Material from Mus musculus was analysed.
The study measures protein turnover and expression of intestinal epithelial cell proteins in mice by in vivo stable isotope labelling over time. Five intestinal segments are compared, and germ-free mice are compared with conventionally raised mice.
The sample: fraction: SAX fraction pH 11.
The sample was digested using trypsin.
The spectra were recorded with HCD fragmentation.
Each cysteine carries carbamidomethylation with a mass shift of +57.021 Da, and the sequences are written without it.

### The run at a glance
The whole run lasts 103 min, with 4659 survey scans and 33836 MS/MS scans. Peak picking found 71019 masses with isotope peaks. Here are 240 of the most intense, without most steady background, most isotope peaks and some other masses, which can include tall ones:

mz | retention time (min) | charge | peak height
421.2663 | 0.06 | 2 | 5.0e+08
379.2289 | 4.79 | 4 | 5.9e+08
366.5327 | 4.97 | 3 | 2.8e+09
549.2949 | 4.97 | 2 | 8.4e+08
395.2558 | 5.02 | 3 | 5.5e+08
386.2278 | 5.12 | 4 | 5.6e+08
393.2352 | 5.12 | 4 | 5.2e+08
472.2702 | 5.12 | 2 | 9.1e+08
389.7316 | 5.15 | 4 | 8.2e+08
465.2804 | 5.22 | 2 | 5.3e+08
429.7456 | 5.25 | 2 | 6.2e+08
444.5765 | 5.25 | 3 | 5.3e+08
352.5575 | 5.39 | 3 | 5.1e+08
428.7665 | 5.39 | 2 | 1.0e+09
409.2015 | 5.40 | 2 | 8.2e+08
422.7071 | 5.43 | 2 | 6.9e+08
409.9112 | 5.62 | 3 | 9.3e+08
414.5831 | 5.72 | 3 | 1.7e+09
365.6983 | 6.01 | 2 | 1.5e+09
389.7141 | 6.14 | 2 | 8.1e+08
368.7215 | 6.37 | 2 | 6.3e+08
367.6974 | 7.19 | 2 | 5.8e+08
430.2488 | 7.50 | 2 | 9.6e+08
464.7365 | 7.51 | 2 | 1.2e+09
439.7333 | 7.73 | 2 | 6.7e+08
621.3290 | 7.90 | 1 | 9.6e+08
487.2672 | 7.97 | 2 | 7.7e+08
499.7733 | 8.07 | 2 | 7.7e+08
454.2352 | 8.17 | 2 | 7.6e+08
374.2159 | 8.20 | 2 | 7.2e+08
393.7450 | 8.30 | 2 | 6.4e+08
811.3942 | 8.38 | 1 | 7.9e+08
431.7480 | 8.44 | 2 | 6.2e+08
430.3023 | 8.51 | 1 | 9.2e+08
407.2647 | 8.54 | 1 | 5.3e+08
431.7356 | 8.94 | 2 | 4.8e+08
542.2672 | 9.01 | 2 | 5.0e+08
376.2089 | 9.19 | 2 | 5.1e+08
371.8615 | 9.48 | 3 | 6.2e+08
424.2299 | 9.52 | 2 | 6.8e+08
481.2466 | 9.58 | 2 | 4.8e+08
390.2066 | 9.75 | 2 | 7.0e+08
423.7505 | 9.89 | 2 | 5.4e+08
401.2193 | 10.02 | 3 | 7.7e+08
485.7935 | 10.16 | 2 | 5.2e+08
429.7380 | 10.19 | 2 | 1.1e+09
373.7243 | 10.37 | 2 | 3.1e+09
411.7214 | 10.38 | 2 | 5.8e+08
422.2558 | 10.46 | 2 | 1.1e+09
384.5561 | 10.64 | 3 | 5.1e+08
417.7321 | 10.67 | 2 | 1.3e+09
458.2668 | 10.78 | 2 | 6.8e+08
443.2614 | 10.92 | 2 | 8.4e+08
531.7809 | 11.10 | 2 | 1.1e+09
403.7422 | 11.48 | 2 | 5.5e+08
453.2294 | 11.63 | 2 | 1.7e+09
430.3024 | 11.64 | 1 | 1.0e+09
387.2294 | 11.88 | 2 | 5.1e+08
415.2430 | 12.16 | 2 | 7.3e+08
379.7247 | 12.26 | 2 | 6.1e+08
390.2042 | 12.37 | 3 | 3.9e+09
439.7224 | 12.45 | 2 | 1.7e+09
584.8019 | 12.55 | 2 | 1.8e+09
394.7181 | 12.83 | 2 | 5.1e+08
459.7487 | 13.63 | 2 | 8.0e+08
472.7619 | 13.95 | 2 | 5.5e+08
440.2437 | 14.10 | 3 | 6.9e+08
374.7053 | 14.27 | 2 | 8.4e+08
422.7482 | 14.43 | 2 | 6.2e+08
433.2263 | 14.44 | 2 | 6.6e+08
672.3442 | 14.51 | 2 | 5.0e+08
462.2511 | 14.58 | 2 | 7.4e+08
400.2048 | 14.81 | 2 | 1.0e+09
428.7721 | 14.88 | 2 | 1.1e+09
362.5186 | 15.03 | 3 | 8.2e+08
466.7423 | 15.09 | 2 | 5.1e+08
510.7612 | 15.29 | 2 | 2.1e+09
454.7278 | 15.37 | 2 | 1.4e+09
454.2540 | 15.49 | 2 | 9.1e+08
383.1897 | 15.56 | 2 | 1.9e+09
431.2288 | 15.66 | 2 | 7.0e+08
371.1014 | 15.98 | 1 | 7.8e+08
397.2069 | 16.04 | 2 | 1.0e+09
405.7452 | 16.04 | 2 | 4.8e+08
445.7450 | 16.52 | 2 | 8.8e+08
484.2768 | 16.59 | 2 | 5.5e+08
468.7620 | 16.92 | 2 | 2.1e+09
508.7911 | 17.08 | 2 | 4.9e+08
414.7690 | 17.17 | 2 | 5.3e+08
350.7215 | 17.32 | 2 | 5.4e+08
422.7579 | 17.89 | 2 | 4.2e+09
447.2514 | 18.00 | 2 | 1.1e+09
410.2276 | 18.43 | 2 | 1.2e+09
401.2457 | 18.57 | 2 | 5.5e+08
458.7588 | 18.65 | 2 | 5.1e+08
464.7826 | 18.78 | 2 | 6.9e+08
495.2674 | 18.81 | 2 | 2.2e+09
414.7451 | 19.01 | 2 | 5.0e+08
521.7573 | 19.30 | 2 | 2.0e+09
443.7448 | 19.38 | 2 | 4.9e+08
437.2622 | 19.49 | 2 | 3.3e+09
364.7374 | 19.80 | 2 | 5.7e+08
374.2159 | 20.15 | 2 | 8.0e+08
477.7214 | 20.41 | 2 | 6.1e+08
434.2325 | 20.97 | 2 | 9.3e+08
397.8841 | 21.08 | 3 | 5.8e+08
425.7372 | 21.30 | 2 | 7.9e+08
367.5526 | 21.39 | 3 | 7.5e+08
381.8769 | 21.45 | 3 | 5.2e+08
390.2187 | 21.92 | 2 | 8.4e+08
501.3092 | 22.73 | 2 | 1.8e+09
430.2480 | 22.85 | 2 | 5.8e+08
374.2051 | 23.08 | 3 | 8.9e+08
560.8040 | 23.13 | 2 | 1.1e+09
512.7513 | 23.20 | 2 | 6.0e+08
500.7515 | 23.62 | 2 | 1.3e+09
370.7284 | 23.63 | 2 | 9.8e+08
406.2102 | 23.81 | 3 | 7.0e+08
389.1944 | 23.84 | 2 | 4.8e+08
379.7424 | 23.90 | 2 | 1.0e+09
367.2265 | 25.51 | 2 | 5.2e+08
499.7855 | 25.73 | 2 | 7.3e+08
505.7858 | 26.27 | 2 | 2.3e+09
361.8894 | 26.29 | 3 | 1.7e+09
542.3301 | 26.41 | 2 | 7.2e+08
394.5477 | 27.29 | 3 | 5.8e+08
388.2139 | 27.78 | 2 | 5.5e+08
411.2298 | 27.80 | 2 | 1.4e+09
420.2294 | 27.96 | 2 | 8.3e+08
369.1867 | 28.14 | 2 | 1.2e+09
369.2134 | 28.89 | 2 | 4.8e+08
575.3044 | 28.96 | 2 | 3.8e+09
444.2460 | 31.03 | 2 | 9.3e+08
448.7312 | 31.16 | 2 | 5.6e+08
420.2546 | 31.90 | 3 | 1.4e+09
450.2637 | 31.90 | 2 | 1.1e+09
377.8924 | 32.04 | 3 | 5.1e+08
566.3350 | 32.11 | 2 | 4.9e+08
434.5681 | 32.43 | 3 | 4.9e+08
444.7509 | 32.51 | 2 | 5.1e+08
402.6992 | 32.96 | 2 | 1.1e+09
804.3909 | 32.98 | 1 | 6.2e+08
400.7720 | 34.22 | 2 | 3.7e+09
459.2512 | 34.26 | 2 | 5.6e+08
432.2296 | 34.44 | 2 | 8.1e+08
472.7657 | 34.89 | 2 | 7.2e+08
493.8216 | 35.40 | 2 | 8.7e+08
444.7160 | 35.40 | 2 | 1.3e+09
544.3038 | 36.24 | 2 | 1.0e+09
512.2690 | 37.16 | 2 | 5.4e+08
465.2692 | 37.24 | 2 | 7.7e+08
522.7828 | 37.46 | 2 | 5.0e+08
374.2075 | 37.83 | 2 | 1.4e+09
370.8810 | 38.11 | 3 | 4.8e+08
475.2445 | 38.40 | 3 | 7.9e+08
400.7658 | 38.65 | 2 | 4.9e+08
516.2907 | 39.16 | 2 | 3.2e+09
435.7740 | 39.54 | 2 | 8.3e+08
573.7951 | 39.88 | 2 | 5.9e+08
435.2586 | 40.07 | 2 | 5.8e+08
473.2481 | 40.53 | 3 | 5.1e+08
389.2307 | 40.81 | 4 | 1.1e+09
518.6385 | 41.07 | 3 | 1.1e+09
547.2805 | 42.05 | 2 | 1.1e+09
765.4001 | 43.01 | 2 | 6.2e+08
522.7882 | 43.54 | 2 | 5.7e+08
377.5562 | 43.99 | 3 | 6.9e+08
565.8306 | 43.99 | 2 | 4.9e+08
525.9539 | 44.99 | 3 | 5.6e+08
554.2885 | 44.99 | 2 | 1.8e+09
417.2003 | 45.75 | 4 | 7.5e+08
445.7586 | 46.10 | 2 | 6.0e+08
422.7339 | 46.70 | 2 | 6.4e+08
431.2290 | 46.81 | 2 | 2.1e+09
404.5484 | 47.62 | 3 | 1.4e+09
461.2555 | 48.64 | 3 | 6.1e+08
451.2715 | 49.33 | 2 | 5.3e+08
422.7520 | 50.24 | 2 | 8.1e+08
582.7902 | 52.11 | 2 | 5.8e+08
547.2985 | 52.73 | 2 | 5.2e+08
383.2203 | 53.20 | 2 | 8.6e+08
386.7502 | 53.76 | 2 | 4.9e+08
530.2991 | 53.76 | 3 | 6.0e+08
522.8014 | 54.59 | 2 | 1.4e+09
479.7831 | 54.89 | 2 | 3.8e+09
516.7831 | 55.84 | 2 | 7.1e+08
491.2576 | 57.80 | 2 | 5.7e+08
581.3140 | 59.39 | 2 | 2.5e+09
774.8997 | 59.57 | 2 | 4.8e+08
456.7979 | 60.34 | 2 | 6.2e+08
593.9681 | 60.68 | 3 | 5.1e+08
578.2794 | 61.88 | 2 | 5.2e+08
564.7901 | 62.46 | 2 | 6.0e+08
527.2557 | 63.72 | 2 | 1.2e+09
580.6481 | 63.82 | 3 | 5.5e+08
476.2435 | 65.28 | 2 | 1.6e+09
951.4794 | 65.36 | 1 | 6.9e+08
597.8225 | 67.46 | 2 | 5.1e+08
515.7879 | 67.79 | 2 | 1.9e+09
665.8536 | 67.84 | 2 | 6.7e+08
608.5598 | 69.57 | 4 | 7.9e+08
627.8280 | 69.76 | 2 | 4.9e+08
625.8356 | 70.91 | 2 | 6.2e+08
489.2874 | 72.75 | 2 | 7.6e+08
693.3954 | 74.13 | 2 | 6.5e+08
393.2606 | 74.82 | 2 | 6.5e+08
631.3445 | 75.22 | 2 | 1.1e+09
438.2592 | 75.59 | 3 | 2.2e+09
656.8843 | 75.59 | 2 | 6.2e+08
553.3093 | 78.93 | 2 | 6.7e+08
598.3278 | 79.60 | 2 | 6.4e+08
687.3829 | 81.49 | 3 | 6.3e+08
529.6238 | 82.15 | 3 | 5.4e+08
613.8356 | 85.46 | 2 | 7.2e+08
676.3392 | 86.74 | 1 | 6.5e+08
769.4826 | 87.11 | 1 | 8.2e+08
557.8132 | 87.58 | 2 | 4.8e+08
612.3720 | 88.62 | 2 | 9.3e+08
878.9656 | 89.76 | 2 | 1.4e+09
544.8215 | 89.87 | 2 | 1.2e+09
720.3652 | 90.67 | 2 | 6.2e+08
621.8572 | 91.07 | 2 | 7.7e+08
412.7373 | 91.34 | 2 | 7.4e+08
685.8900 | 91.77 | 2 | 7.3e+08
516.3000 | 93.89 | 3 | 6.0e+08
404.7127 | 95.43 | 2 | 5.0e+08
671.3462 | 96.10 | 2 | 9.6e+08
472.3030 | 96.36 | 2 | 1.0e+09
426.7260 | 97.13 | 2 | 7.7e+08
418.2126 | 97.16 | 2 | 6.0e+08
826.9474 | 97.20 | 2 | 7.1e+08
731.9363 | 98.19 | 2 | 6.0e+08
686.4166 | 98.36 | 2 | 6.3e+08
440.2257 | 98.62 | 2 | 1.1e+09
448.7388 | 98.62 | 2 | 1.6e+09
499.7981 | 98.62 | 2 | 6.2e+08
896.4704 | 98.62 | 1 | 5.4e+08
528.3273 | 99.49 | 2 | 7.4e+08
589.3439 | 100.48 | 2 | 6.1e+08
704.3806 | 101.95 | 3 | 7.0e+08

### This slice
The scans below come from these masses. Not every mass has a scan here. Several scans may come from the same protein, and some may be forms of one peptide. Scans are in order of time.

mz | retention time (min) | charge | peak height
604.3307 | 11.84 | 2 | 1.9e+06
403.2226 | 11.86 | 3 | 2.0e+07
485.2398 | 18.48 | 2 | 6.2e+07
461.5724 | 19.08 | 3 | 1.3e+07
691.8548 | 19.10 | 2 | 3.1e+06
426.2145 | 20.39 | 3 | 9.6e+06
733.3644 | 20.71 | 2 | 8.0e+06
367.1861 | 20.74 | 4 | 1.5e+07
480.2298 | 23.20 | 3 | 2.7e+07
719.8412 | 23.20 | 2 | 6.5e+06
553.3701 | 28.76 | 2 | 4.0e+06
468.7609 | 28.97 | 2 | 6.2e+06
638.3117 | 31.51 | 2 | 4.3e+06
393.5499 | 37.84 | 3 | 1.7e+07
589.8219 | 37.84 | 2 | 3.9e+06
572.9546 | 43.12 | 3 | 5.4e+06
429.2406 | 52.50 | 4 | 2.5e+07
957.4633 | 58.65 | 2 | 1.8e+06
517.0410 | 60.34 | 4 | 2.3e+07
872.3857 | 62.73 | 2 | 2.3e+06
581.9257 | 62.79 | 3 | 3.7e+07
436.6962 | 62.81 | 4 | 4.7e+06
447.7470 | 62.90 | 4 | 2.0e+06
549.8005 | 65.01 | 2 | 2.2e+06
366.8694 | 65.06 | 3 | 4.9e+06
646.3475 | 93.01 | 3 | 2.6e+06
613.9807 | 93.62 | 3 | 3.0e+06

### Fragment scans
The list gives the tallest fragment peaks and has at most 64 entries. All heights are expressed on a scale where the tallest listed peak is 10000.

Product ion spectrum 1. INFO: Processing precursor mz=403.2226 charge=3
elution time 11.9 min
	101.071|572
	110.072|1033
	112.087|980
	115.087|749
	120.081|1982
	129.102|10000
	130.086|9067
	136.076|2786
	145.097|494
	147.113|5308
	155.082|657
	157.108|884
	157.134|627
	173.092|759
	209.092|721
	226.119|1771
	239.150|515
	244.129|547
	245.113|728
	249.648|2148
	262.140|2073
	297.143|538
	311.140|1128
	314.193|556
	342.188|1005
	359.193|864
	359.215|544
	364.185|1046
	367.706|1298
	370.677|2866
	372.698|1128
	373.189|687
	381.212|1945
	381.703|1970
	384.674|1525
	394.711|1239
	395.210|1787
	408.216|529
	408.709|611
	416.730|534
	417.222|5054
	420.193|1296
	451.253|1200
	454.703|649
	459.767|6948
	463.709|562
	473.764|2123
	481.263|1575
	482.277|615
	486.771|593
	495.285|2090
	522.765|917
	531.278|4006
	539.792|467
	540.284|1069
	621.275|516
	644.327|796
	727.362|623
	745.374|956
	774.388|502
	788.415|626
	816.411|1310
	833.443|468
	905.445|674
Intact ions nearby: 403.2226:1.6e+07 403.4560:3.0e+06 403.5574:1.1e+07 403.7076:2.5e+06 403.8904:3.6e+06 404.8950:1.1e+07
Candidates, best first: {"RGGARYTALDK": "almost certain"}
Protein: COP9 signalosome complex subunit 2 (Cops2, P61202)
Identified fragments:
129.102,y1-H2O+
130.086,y1-NH3+
147.113,y1+
417.222,b8++
531.278,b10++
136.076,immonium Y
249.648,b5++
473.764,b9++
262.140,y2+
381.703,b7++
481.263,b5-NH3+
816.411,b8-NH3+
372.698,b7-H2O++
342.188,b4+
112.087,immonium R-NH3
745.374,b7-NH3+
522.765,b10-NH3++
644.327,b6-NH3+
173.092,int. TA
245.113,y2-NH3+
373.189,b7-NH3++
155.082,int. TA-H2O
408.709,b8-NH3++
314.193,a4+
244.129,y2-H2O+
408.216,b8-H2O++
145.097,int. TA-CO
833.443,b8+

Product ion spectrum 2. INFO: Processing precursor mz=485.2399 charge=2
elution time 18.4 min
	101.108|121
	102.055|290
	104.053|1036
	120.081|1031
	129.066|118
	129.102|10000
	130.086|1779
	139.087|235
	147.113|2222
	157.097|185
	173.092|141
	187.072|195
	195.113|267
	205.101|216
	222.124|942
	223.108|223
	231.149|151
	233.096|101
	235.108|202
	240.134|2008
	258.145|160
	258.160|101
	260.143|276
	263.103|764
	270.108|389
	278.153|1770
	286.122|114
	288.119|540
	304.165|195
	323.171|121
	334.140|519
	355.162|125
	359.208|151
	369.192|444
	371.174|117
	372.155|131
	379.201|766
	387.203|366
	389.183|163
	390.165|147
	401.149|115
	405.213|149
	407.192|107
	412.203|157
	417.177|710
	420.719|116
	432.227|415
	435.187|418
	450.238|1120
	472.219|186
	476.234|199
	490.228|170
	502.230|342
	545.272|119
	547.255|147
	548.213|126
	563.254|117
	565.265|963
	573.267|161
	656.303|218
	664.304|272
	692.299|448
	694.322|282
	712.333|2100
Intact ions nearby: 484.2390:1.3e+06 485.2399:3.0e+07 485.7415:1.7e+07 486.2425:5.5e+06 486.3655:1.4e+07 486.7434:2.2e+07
Candidates, best first: {"EKFDATMK": "almost certain"}
Protein: Carnitine O-palmitoyltransferase 2, mitochondrial (Cpt2, P52825)
Identified fragments:
129.102,y1-H2O+
147.113,y1+
712.333,y6+
240.134,b2-H2O+
130.086,y1-NH3+
278.153,y2+
450.238,y4+
104.053,immonium M
120.081,immonium F
565.265,y5+
379.201,y3+
263.103,int. FD
288.119,int. DAT
334.140,int. FDA
435.187,int. FDAT
432.227,y4-H2O+
270.108,int. DAT-H2O
387.203,b3-H2O+
502.230,b4-H2O+
102.055,a1+
694.322,y6-H2O+
260.143,y2-H2O+
205.101,int. TM-CO
235.108,int. FD-CO
476.234,p-H2O++
187.072,int. DA
573.267,b5-H2O+
258.145,b2+
412.203,y7-NH3++
405.213,b3+
547.255,y5-H2O+
173.092,int. AT
101.108,immonium K
420.719,y7++
233.096,int. TM

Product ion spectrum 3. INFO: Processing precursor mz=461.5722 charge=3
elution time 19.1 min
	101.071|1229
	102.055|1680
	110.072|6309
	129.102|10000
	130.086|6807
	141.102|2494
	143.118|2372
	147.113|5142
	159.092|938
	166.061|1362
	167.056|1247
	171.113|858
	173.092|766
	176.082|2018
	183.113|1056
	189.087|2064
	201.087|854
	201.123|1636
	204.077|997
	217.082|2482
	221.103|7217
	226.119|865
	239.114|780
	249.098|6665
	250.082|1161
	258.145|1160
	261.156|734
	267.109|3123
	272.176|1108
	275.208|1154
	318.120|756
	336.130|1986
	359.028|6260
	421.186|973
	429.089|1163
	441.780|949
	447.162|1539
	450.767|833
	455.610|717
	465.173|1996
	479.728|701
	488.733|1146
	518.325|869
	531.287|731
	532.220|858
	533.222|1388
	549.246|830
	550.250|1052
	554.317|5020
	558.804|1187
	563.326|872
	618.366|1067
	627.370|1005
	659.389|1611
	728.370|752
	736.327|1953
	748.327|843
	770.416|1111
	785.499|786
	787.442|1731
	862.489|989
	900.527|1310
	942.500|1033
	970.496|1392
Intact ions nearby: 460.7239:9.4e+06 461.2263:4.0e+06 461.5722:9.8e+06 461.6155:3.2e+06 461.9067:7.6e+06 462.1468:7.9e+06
Candidates, best first: {"EHSELQNRLEK": "almost certain"}
Protein: B-cell receptor-associated protein 29 (Bcap29, Q61334)
Identified fragments:
129.102,y1-H2O+
130.086,y1-NH3+
249.098,b2-H2O+
110.072,immonium H
147.113,y1+
267.109,b2+
465.173,b4-H2O+
336.130,b3-H2O+
787.442,y6+
102.055,a1+
659.389,y5+
900.527,y7+
101.071,immonium Q
558.804,y9++
258.145,y2-H2O+
488.733,b8-H2O++
770.416,y6-NH3+
450.767,y7++
239.114,a2+

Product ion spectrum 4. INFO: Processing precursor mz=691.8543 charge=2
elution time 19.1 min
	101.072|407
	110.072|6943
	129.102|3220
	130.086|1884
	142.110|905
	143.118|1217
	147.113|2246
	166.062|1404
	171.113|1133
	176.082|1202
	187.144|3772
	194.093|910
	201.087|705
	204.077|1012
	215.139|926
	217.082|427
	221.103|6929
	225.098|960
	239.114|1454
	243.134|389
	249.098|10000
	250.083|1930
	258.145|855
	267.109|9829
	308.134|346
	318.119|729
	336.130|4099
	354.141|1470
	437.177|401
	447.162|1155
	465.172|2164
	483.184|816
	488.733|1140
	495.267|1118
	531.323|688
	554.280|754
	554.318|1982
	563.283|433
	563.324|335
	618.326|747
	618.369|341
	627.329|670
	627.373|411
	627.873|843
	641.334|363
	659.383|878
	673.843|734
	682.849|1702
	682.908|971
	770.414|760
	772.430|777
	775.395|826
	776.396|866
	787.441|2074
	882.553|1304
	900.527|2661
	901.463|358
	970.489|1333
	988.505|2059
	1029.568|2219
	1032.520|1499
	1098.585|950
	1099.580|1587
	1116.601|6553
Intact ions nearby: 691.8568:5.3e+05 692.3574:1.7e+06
Same neutral mass as scan 3, in a different charge state and at about the same time. The peaks in common include scan 3's b2+, y1+, y5+, y6+ and y7+.
Candidates, best first: {"EHSELQNRLEK": "almost certain"}
Protein: B-cell receptor-associated protein 29 (Bcap29, Q61334)
Identified fragments:
249.098,b2-H2O+
267.109,b2+
110.072,immonium H
1116.601,y9+
336.130,b3-H2O+
129.102,y1-H2O+
900.527,y7+
147.113,y1+
1029.568,y8+
465.172,b4-H2O+
787.441,y6+
130.086,y1-NH3+
682.849,p-H2O++
1099.580,y9-NH3+
354.141,b3+
239.114,a2+
488.733,b8-H2O++
225.098,int. HS
1098.585,y9-H2O+
215.139,int. EL-CO
659.383,y5+
258.145,y2-H2O+
483.184,b4+
770.414,y6-NH3+
554.280,b9++
618.326,y10-H2O++
627.329,y10++
217.082,int. SE
101.072,immonium Q
243.134,int. EL

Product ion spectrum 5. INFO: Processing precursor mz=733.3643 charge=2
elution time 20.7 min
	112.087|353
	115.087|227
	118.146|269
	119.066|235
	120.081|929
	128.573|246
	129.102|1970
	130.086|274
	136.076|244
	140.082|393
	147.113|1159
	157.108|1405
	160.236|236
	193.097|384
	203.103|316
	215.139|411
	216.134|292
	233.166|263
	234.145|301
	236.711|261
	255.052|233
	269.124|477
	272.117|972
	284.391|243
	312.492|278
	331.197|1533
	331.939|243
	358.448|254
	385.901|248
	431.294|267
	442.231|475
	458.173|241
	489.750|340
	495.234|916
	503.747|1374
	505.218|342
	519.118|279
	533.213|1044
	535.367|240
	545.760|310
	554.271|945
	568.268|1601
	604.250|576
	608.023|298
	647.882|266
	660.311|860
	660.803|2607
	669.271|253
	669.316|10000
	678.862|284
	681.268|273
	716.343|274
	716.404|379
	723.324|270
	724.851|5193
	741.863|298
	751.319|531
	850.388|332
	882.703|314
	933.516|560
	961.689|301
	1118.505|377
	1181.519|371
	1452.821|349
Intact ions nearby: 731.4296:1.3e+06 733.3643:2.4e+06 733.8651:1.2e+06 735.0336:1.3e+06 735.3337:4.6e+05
Candidates, best first: {"RCSEAFVREPSK": "almost certain"}
Protein: Carnitine O-palmitoyltransferase 2, mitochondrial (Cpt2, P52825)
Identified fragments:
724.851,p-NH3++
129.102,y1-H2O+
568.268,b9++
331.197,y3+
503.747,b8++
147.113,y1+
533.213,b4+
120.081,immonium F
495.234,b8-NH3++
660.311,b11++
604.250,b5+
933.516,y8+
751.319,b6+
442.231,y4-H2O+
1118.505,b9-NH3+
112.087,immonium R-NH3
505.218,a4+
850.388,b7+
234.145,y2+
216.134,y2-H2O+
130.086,y1-NH3+
723.324,a6+

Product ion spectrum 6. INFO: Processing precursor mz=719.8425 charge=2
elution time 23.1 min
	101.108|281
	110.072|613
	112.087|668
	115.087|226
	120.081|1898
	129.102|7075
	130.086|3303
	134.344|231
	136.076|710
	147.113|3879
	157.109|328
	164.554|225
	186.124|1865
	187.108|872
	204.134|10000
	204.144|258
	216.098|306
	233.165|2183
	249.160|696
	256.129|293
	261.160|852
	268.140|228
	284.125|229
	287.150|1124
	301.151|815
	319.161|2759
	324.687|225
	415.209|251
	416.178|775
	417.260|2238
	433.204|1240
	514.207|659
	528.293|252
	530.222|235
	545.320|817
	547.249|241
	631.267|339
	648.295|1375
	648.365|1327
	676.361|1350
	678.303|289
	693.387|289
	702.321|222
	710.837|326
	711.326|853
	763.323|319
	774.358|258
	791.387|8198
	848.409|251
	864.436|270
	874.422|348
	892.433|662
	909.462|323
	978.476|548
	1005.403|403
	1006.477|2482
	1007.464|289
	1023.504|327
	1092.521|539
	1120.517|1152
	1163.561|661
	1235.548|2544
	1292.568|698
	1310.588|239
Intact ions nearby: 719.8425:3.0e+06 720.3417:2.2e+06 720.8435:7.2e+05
Candidates, best first: {"IFRQMDTNNDGK": "almost certain"}
Protein: Hippocalcin-like protein 1 (Hpcal1, P62748) (or a close relative)
Identified fragments:
204.134,y2+
791.387,b6+
129.102,y1-H2O+
147.113,y1+
130.086,y1-NH3+
319.161,y3+
1235.548,b10+
1006.477,b8+
417.260,b3+
233.165,a2+
120.081,immonium F
186.124,y2-H2O+
648.295,y6+
676.361,b5+
648.365,a5+
433.204,y4+
1120.517,b9+
187.108,y2-NH3+
711.326,p-NH3++
261.160,b2+
545.320,b4+
301.151,y3-H2O+
416.178,y4-NH3+
1292.568,b11+
112.087,immonium R-NH3
892.433,b7+
978.476,a8+
1092.521,a9+
1005.403,y9-NH3+
874.422,b7-H2O+
631.267,y6-NH3+
710.837,p-H2O++
763.323,y7+
216.098,int. TN
101.108,immonium K
864.436,a7+
774.358,b6-NH3+
528.293,b4-NH3+
547.249,y5+
530.222,y5-NH3+

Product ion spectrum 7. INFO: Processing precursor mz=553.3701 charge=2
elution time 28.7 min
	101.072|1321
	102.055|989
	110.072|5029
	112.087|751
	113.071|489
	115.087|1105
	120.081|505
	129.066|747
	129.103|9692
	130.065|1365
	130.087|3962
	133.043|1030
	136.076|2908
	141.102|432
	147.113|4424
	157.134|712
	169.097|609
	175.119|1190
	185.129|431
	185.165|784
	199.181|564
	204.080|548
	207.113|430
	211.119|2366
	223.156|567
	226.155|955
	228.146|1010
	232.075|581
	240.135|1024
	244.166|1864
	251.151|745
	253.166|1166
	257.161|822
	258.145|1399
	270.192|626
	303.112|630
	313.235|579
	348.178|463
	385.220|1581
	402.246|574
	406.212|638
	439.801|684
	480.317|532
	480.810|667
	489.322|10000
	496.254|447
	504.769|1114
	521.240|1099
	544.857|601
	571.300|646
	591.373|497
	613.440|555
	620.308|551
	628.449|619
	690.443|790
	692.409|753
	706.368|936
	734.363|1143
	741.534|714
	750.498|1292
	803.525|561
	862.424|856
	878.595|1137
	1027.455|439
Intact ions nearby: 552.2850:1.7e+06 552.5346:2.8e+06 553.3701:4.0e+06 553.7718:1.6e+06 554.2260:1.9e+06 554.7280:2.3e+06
Candidates, best first: {"ARHLLVLRK": "almost certain"}
Protein: Carnitine O-palmitoyltransferase 2, mitochondrial (Cpt2, P52825)
Identified fragments:
129.103,y1-H2O+
110.072,immonium H
147.113,y1+
130.087,y1-NH3+
211.119,b2-NH3+
878.595,y7+
228.146,b2+
690.443,b6+
112.087,immonium R-NH3
741.534,y6+
439.801,y7++
628.449,y5+
544.857,p-NH3++
803.525,b7+
480.317,b8++
591.373,b5+
348.178,b3-NH3+

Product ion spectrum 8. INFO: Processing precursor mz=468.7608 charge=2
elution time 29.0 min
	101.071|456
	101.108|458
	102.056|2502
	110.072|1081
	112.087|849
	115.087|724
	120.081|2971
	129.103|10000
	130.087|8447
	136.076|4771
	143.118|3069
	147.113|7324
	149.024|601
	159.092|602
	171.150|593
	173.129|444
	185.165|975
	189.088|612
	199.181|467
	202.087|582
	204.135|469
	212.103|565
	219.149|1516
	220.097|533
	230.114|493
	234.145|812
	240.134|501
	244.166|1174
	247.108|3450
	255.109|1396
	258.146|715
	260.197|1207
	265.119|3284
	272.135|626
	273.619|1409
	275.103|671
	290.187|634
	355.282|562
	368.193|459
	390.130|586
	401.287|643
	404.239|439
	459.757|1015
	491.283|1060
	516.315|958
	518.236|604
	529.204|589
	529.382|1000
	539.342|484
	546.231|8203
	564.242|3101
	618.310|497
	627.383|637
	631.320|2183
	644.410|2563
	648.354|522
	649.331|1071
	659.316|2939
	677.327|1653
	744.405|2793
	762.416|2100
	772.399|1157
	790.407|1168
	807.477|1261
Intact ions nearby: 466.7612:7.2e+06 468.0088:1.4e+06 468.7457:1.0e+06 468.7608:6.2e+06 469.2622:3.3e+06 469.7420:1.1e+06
Candidates, best first: {"EYDRLLK": "almost certain"}
Protein: B-cell receptor-associated protein 29 (Bcap29, Q61334)
Identified fragments:
129.103,y1-H2O+
130.087,y1-NH3+
546.231,b4-H2O+
147.113,y1+
136.076,immonium Y
265.119,a2+
564.242,b4+
659.316,b5-H2O+
644.410,y5+
102.056,a1+
762.416,a6+
677.327,b5+
273.619,b4-H2O++
807.477,y6+
260.197,y2+
790.407,b6+
772.399,b6-H2O+
649.331,a5+
459.757,p-H2O++
529.382,y4+
112.087,immonium R-NH3
275.103,b2-H2O+
627.383,y5-NH3+
272.135,int. DR
390.130,b3-H2O+
101.108,immonium K
404.239,y6++

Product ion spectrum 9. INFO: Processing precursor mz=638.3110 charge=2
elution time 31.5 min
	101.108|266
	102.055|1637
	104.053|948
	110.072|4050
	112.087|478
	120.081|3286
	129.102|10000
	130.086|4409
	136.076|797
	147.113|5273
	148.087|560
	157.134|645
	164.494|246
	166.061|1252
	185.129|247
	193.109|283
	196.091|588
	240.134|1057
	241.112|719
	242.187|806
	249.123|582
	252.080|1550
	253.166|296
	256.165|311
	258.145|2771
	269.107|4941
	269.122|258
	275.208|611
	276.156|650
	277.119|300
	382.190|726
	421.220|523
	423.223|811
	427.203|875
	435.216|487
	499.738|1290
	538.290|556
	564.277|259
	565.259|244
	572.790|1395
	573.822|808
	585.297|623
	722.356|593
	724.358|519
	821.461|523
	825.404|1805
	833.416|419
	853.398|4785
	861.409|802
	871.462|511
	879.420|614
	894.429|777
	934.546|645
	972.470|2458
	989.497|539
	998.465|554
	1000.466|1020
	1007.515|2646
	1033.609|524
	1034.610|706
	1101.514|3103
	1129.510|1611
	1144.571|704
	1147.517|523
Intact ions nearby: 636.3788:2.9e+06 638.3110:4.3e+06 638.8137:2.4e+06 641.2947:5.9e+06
Candidates, best first: {"MHLREGEFEK": "almost certain"}
Protein: COP9 signalosome complex subunit 2 (Cops2, P61202)
Identified fragments:
129.102,y1-H2O+
147.113,y1+
269.107,b2+
853.398,b7+
130.086,y1-NH3+
110.072,immonium H
120.081,immonium F
1101.514,a9+
258.145,y2-H2O+
1007.515,y8+
972.470,a8+
825.404,a7+
102.055,immonium E
1129.510,b9+
572.790,y9++
1000.466,b8+
104.053,immonium M
427.203,b7++
423.223,y3+
894.429,y7+
382.190,b3+
241.112,a2+
1144.571,y9+
276.156,y2+
249.123,int. EF-CO
538.290,b4+
989.497,y8-H2O+
724.358,b6+
112.087,immonium R-NH3
277.119,int. EF
101.108,immonium K
564.277,y9-NH3++
565.259,b9++

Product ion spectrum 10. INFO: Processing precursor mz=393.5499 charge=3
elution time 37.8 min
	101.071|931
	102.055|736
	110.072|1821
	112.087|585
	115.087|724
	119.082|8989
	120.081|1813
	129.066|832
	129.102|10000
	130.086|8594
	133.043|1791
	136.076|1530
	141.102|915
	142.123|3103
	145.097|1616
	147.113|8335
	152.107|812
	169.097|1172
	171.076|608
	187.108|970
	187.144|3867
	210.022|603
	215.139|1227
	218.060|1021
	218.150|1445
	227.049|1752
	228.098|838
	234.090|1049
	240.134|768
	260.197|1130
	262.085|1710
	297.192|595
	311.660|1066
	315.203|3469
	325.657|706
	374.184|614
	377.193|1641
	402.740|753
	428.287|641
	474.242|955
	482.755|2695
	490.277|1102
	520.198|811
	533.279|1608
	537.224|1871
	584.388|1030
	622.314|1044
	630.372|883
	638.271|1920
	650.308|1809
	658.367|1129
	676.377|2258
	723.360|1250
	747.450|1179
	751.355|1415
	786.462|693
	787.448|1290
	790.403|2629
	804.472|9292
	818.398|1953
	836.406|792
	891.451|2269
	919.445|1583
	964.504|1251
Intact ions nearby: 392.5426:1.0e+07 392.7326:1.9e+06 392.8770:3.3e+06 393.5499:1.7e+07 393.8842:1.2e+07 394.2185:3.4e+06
Candidates, best first: {"ITCGYRLPAK": "almost certain"}
Protein: ADP-ribose glycohydrolase MACROD1 (Macrod1, Q922B1)
Identified fragments:
129.102,y1-H2O+
804.472,y7+
130.086,y1-NH3+
147.113,y1+
187.144,a2+
315.203,y3+
482.755,y8++
537.224,int. CGYR
133.043,immonium C(cam)
262.085,int. TC
377.193,int. GYR
533.279,y9++
136.076,immonium Y
218.150,y2+
751.355,b6+
787.448,y7-NH3+
964.504,y8+
723.360,a6+
215.139,b2+
747.450,y6+
169.097,int. PA
490.277,int. GYRL
234.090,int. TC-CO
584.388,y5+
218.060,int. CG
474.242,y8-NH3++
141.102,int. PA-CO
402.740,y7++
428.287,y4+
297.192,y3-H2O+
112.087,immonium R-NH3

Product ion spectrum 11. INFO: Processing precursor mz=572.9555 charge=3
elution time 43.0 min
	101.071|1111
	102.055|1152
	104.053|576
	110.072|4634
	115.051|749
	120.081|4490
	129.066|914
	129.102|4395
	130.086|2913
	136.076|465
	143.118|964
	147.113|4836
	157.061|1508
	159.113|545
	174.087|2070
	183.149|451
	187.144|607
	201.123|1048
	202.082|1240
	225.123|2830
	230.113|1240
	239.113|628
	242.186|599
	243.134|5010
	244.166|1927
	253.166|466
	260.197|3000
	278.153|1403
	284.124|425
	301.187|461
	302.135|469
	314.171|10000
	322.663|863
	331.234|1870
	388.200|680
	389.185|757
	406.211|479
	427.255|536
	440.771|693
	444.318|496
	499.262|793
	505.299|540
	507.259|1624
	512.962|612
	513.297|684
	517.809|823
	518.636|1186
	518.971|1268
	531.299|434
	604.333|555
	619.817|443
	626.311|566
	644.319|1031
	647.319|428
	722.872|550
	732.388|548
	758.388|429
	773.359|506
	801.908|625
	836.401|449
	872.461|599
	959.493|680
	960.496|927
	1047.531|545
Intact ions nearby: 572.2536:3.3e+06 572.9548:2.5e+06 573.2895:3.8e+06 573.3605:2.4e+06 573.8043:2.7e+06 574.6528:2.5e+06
Candidates, best first: {"NSAIRPSAFEHTQMK": "almost certain"}
Protein: B-cell receptor-associated protein 29 (Bcap29, Q61334)
Identified fragments:
147.113,y1+
110.072,immonium H
120.081,immonium F
129.102,y1-H2O+
130.086,y1-NH3+
174.087,a2+
507.259,y4+
278.153,y2+
202.082,b2+
102.055,immonium E
101.071,immonium Q
644.319,y5+
322.663,y5++
389.185,y3-NH3+
388.200,y3-H2O+
801.908,y14++
104.053,immonium M
626.311,y5-H2O+
722.872,y12++
773.359,y6+
406.211,y3+
758.388,y13++
647.319,b12-H2O++
Another precursor seems to contribute: VSDIQSQLEK (2+, m/z 573.80): b3+ 302.135, y5+ 604.333, y6+ 732.388, y8+ 960.496, y9+ 1047.531

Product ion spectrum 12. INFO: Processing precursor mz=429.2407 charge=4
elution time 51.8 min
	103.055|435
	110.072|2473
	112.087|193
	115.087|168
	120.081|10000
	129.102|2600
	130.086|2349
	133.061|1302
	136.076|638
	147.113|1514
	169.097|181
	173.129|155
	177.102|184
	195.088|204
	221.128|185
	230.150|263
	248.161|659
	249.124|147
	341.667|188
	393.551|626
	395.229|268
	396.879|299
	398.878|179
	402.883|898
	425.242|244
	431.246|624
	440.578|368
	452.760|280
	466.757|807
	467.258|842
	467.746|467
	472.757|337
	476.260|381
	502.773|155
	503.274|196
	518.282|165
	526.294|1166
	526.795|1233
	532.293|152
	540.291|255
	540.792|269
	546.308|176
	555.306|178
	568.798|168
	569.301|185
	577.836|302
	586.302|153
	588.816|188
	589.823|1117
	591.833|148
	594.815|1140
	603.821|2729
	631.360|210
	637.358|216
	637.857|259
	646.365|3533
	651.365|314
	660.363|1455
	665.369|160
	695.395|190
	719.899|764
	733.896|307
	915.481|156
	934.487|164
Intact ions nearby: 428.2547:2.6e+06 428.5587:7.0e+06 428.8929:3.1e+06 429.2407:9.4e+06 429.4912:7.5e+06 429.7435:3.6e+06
Candidates, best first: {"HGRTETIRPASIFTK": "almost certain"}
Protein: Carnitine O-palmitoyltransferase 2, mitochondrial (Cpt2, P52825)
Identified fragments:
120.081,immonium F
603.821,b11++
129.102,y1-H2O+
110.072,immonium H
130.086,y1-NH3+
147.113,y1+
660.363,b12++
526.294,y14+++
594.815,b11-H2O++
402.883,b11+++
467.258,b8-H2O++
248.161,y2+
467.746,b8-NH3++
476.260,b8++
440.578,b12+++
733.896,b13++
395.229,y3+
230.150,y2-H2O+
195.088,b2+
112.087,immonium R-NH3
341.667,b6++
221.128,int. FT-CO
169.097,int. PA
934.487,b8-NH3+
249.124,int. FT

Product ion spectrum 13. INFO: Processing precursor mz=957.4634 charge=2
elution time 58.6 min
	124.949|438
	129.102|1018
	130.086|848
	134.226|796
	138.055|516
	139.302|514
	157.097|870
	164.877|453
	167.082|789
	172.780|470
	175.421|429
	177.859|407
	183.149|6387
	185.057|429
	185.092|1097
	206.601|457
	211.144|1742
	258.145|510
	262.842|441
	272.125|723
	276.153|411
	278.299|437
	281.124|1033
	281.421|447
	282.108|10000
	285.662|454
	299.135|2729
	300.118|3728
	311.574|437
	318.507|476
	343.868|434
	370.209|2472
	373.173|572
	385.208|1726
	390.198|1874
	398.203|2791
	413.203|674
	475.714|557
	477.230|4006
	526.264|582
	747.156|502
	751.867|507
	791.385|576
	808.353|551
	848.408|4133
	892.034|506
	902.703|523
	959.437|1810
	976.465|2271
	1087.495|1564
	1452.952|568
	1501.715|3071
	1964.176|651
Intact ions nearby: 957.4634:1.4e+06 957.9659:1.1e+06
Candidates, best first: {"DSPLPSNVQQGSNISNEK": "highly likely"}
Protein: TBC1 domain family member 8B (Tbc1d8b, A3KGB4)
Identified fragments:
282.108,b3-H2O+
183.149,int. PL-CO
848.408,y8+
477.230,y4+
300.118,b3+
1501.715,y14+
398.203,int. PSNV
299.135,int. PSN
976.465,y9+
390.198,y3+
959.437,y9-NH3+
211.144,int. PL
385.208,a4+
1087.495,y10-NH3+
185.092,int. SP
281.124,int. PSN-H2O
129.102,y1-H2O+
157.097,int. SP-CO
130.086,y1-NH3+
167.082,int. SP-H2O
272.125,a3+
413.203,b4+
526.264,int. PSNVQ
791.385,y7+
373.173,y3-NH3+
258.145,y2-H2O+
185.057,b2-H2O+
276.153,y2+

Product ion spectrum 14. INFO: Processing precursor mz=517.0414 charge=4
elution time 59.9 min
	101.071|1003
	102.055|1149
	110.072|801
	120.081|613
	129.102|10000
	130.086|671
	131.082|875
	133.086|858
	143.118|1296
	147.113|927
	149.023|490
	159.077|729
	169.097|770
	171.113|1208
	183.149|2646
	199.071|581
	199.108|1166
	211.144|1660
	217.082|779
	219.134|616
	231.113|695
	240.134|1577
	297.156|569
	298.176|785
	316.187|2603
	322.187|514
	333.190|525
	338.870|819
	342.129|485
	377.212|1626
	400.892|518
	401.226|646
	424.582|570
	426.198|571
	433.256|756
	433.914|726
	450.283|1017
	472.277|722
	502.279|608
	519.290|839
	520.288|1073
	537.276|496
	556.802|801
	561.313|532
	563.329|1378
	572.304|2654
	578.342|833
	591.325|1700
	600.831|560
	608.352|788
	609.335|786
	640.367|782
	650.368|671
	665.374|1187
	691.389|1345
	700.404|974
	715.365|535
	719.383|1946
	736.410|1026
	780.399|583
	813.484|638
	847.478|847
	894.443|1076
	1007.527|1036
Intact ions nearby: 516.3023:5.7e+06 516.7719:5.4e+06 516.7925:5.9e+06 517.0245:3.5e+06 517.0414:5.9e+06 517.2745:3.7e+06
Candidates, best first: {"RYLSAQKPLLNDSQFRK picked at isotope +1": "almost certain"}
Protein: Carnitine O-palmitoyltransferase 2, mitochondrial (Cpt2, P52825)
Identified fragments:
129.102,y1-H2O+
719.383,b6+
591.325,b5+
563.329,a5+
691.389,b12-H2O++
665.374,y5+
894.443,y7+
520.288,b4+
1007.527,y8+
450.283,y3+
101.071,immonium Q
147.113,y1+
847.478,b7+
578.342,y4+
609.335,y10++
433.256,b3+
130.086,y1-NH3+
120.081,immonium F
502.279,b4-H2O+
780.399,y6+
561.313,y4-NH3+
333.190,y5++

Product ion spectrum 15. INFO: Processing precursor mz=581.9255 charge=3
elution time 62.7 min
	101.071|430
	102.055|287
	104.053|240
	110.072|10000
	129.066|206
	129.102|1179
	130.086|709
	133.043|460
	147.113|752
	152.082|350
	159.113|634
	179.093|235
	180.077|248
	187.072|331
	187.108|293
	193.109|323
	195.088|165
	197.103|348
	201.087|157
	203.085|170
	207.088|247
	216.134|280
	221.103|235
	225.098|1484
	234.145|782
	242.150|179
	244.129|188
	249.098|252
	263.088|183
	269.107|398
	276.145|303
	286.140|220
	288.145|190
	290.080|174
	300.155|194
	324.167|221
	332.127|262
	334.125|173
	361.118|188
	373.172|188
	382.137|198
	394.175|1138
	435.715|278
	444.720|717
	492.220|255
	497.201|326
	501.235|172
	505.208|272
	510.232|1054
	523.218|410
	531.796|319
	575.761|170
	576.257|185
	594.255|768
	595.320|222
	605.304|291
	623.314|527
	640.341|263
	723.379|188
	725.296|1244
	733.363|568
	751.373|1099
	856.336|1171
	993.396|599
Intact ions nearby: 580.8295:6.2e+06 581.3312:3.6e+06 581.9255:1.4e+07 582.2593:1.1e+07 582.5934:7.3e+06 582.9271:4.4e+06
Candidates, best first: {"HSVGELQHMMAECSK": "almost certain"}
Protein: Carnitine O-palmitoyltransferase 2, mitochondrial (Cpt2, P52825)
Identified fragments:
110.072,immonium H
225.098,b2+
725.296,y6+
129.102,y1-H2O+
856.336,y7+
394.175,y3+
751.373,b7+
510.232,b5+
234.145,y2+
594.255,y5+
147.113,y1+
444.720,b8++
130.086,y1-NH3+
159.113,int. SV-CO
993.396,y8+
733.363,b7-H2O+
623.314,b6+
133.043,immonium C(cam)
101.071,immonium Q
523.218,y4+
269.107,int. HM
197.103,a2+
187.072,int. GE
497.201,y8++
187.108,int. SV
605.304,b6-H2O+
102.055,immonium E
216.134,y2-H2O+
435.715,b8-H2O++
505.208,y4-H2O+
332.127,int. MAE
492.220,b5-H2O+
207.088,b2-H2O+
104.053,immonium M
595.320,a6+
324.167,b3+
286.140,int. VGE
300.155,int. GEL
244.129,int. SVG
361.118,int. AEC
723.379,a7+
373.172,int. SVGE
263.088,int. MM
242.150,int. LQ
290.080,int. EC
334.125,int. MMA
501.235,b9-H2O++
203.085,int. MA
575.761,b10++
201.087,int. AE

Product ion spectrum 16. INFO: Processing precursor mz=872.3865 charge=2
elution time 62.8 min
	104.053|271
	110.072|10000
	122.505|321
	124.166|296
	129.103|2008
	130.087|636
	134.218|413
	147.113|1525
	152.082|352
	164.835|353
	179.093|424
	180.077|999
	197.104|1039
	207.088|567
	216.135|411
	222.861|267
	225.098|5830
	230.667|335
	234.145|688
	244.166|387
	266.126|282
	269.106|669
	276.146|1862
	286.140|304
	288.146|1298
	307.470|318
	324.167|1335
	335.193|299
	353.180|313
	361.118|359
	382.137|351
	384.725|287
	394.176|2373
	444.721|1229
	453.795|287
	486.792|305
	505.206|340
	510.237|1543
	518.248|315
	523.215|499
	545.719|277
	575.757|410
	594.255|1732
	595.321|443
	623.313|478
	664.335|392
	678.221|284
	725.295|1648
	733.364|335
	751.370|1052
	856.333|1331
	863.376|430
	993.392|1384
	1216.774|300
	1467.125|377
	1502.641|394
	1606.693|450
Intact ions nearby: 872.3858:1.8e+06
Same neutral mass as scan 15, in a different charge state and at about the same time. Recurring here: that scan's y1+, y2+, y3+, y4+, y5+, y6+, y7+ and y8+.
Candidates, best first: {"HSVGELQHMMAECSK": "almost certain"}
Protein: Carnitine O-palmitoyltransferase 2, mitochondrial (Cpt2, P52825)
Identified fragments:
110.072,immonium H
225.098,b2+
394.176,y3+
129.103,y1-H2O+
594.255,y5+
725.295,y6+
510.237,b5+
147.113,y1+
993.392,y8+
324.167,b3+
856.333,y7+
444.721,b8++
751.370,b7+
197.104,a2+
234.145,y2+
269.106,int. HM
130.087,y1-NH3+
207.088,b2-H2O+
523.215,y4+
623.313,b6+
1606.693,y14+
595.321,a6+
863.376,p-H2O++
216.135,y2-H2O+
575.757,b10++
1502.641,y13-NH3+
361.118,int. AEC
505.206,y4-H2O+
733.364,b7-H2O+
286.140,int. VGE
266.126,int. QH
104.053,immonium M

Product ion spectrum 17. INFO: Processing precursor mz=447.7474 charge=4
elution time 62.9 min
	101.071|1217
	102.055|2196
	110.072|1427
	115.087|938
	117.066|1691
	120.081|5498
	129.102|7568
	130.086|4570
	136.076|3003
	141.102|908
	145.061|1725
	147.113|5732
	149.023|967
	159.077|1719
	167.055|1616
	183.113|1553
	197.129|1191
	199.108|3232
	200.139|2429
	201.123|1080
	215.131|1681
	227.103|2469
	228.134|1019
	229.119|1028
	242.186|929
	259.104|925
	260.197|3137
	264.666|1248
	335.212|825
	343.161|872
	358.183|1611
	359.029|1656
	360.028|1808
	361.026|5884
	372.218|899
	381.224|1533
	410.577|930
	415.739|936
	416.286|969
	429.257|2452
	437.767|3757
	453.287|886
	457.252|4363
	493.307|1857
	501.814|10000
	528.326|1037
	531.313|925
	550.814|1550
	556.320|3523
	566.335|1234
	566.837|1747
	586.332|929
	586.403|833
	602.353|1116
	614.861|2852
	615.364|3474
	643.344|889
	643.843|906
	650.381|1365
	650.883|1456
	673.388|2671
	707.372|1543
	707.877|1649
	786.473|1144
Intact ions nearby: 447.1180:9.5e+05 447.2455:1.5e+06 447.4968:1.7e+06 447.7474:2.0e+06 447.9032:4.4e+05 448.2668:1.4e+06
Candidates, best first: {"GSNLDAPEPYRIGRIK picked at isotope +2": "almost certain"}
Protein: DNA (cytosine-5)-methyltransferase 1 (Dnmt1, P13864)
Identified fragments:
501.814,y8++
129.102,y1-H2O+
147.113,y1+
130.086,y1-NH3+
615.364,y10++ isotope
260.197,y2+
136.076,immonium Y
614.861,y10++
200.139,y3-NH3++
102.055,immonium E
566.837,y9++ isotope
145.061,b2+
117.066,a2+
650.883,y11++ isotope
650.381,y11++
566.335,y9++
242.186,y2-H2O+
259.104,b3+
453.287,y7++
343.161,int. NLD
586.403,y5+

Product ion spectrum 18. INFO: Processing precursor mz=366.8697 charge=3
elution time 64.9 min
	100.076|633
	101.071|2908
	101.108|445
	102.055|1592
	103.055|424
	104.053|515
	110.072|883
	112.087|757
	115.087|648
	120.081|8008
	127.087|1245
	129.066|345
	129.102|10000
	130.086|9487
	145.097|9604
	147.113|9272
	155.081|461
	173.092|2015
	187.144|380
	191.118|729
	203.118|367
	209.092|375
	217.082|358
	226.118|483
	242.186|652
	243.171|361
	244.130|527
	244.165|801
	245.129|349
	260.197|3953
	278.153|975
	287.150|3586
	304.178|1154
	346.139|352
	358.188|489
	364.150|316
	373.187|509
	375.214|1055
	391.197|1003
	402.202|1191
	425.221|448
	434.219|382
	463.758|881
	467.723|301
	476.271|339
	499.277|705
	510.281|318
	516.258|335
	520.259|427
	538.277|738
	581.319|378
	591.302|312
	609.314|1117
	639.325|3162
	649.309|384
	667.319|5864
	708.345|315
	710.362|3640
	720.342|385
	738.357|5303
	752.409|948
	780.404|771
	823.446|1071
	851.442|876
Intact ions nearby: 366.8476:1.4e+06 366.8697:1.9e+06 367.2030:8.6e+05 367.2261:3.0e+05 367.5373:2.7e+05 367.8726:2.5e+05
Candidates, best first: {"TAFRFSELK": "almost certain"}
Protein: TBC1 domain family member 8B (Tbc1d8b, A3KGB4)
Identified fragments:
129.102,y1-H2O+
145.097,a2+
130.086,y1-NH3+
147.113,y1+
120.081,immonium F
260.197,y2+
710.362,b6+
173.092,b2+
102.055,immonium E
304.178,int. FR
375.214,int. AFR
463.758,y7++
112.087,immonium R-NH3
538.277,int. FRFS
499.277,y8++
242.186,y2-H2O+
155.081,b2-H2O+
101.108,immonium K
243.171,y2-NH3+
217.082,int. SE
346.139,int. FSE-H2O
364.150,int. FSE

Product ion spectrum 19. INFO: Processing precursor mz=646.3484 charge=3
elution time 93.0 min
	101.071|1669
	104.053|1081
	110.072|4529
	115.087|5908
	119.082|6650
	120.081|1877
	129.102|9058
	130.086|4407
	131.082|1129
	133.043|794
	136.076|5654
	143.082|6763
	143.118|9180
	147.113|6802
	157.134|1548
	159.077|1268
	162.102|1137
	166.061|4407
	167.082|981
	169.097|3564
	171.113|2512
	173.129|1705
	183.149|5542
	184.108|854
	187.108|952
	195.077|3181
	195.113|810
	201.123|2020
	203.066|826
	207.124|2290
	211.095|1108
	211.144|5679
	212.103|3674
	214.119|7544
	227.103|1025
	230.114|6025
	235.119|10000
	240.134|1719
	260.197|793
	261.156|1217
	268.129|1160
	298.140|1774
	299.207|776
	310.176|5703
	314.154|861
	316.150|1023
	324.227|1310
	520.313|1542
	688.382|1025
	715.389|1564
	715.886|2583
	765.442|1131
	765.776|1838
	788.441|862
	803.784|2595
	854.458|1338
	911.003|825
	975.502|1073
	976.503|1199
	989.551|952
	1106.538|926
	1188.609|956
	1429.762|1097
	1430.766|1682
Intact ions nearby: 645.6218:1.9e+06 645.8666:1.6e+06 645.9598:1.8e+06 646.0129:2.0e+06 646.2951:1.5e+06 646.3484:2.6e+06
Candidates, best first: {"SAIPHPLIMGVIRECGGK picked at isotope +2": "more likely than not"}
Protein: COP9 signalosome complex subunit 2 (Cops2, P61202), if the peptide is right
Identified fragments:
129.102,y1-H2O+
147.113,y1+
110.072,immonium H
130.086,y1-NH3+
715.886,y13++ isotope
1430.766,y13+ isotope
715.389,y13++
159.077,b2+
261.156,y3+
976.503,y9+ isotope
131.082,y3++
211.095,y4++
1429.762,y13+
104.053,immonium M
975.502,y9+
187.108,y2-NH3+
1106.538,y10+
133.043,immonium C(cam)

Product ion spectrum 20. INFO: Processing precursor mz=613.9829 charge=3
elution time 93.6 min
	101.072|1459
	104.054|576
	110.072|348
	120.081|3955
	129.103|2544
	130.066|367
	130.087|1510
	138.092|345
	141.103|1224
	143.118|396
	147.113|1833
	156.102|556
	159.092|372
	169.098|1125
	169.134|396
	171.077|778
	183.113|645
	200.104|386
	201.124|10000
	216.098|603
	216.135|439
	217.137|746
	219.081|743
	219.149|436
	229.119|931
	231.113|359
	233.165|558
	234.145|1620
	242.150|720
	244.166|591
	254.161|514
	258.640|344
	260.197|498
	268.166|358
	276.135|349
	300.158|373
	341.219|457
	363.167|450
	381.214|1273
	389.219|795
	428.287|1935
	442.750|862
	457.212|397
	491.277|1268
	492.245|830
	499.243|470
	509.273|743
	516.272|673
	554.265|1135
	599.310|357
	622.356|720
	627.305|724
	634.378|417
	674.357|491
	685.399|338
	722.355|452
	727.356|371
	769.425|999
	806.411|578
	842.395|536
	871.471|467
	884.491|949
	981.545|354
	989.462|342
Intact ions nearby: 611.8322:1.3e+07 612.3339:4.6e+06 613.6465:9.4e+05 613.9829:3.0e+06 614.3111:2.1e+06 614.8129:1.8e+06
Candidates, best first: {"DLPRMNQSQFIQFSK picked at isotope +1": "almost certain"}
Protein: TBC1 domain family member 8B (Tbc1d8b, A3KGB4)
Identified fragments:
201.124,a2+
120.081,immonium F
129.103,y1-H2O+
147.113,y1+
234.145,y2+
130.087,y1-NH3+
101.072,immonium Q
381.214,y3+
769.425,y6+
229.119,b2+
492.245,y4-NH3+
389.219,int. QFI
509.273,y4+
627.305,int. PRMNQ
242.150,int. IQ
622.356,y5+
216.098,int. QS
104.054,immonium M
254.161,int. PR
499.243,int. PRMN
363.167,int. SQF
216.135,y2-H2O+
727.356,b6+
276.135,int. QF

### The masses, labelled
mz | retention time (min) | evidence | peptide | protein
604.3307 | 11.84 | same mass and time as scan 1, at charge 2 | RGGARYTALDK | Cops2
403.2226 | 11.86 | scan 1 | RGGARYTALDK | Cops2
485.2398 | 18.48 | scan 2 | EKFDATMK | Cpt2
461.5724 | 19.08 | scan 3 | EHSELQNRLEK | Bcap29
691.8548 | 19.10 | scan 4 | EHSELQNRLEK | Bcap29
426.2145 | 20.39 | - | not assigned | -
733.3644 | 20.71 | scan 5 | RCSEAFVREPSK | Cpt2
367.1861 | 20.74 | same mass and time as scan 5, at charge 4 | RCSEAFVREPSK | Cpt2
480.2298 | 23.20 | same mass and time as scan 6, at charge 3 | IFRQMDTNNDGK | Hpcal1 (or a close relative)
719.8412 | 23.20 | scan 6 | IFRQMDTNNDGK | Hpcal1 (or a close relative)
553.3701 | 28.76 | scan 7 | ARHLLVLRK | Cpt2
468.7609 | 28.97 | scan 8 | EYDRLLK | Bcap29
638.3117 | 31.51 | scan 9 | MHLREGEFEK | Cops2
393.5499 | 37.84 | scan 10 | ITCGYRLPAK | Macrod1
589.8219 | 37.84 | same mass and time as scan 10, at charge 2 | ITCGYRLPAK | Macrod1
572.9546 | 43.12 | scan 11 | NSAIRPSAFEHTQMK | Bcap29
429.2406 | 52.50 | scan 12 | HGRTETIRPASIFTK | Cpt2
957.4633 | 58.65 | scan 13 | DSPLPSNVQQGSNISNEK | Tbc1d8b
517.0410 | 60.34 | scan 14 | RYLSAQKPLLNDSQFRK picked at isotope +1 | Cpt2
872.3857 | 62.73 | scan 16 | HSVGELQHMMAECSK | Cpt2
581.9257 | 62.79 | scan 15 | HSVGELQHMMAECSK | Cpt2
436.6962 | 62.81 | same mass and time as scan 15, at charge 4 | HSVGELQHMMAECSK | Cpt2
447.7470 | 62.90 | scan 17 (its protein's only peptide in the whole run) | GSNLDAPEPYRIGRIK picked at isotope +2 | Dnmt1 (rests on one peptide)
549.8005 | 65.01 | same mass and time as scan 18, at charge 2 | TAFRFSELK | Tbc1d8b
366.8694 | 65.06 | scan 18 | TAFRFSELK | Tbc1d8b
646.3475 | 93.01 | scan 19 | SAIPHPLIMGVIRECGGK picked at isotope +2 (uncertain) | Cops2, if the peptide is right
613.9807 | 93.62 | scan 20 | DLPRMNQSQFIQFSK picked at isotope +1 | Tbc1d8b

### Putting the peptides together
- Scans 1 and 9: 2 peptides of COP9 signalosome complex subunit 2 (Cops2, P61202). These scans cover residues 244-253 and 416-426 of its 443 residues. Scan 19 may belong here too.
- Scans 2, 5, 7, 12, 14, 15 and 16: 6 peptides of Carnitine O-palmitoyltransferase 2, mitochondrial (Cpt2, P52825). These scans cover residues 63-79, 240-248, 432-439 and 496-537 of its 658 residues.
- Scans 3, 4, 8 and 11: 3 peptides of B-cell receptor-associated protein 29 (Bcap29, Q61334). These scans cover residues 82-96 and 217-234 of its 240 residues.
- Scans 13, 18 and 20: 3 peptides of TBC1 domain family member 8B (Tbc1d8b, A3KGB4). These scans cover residues 367-375, 716-733 and 982-996 of its 1114 residues.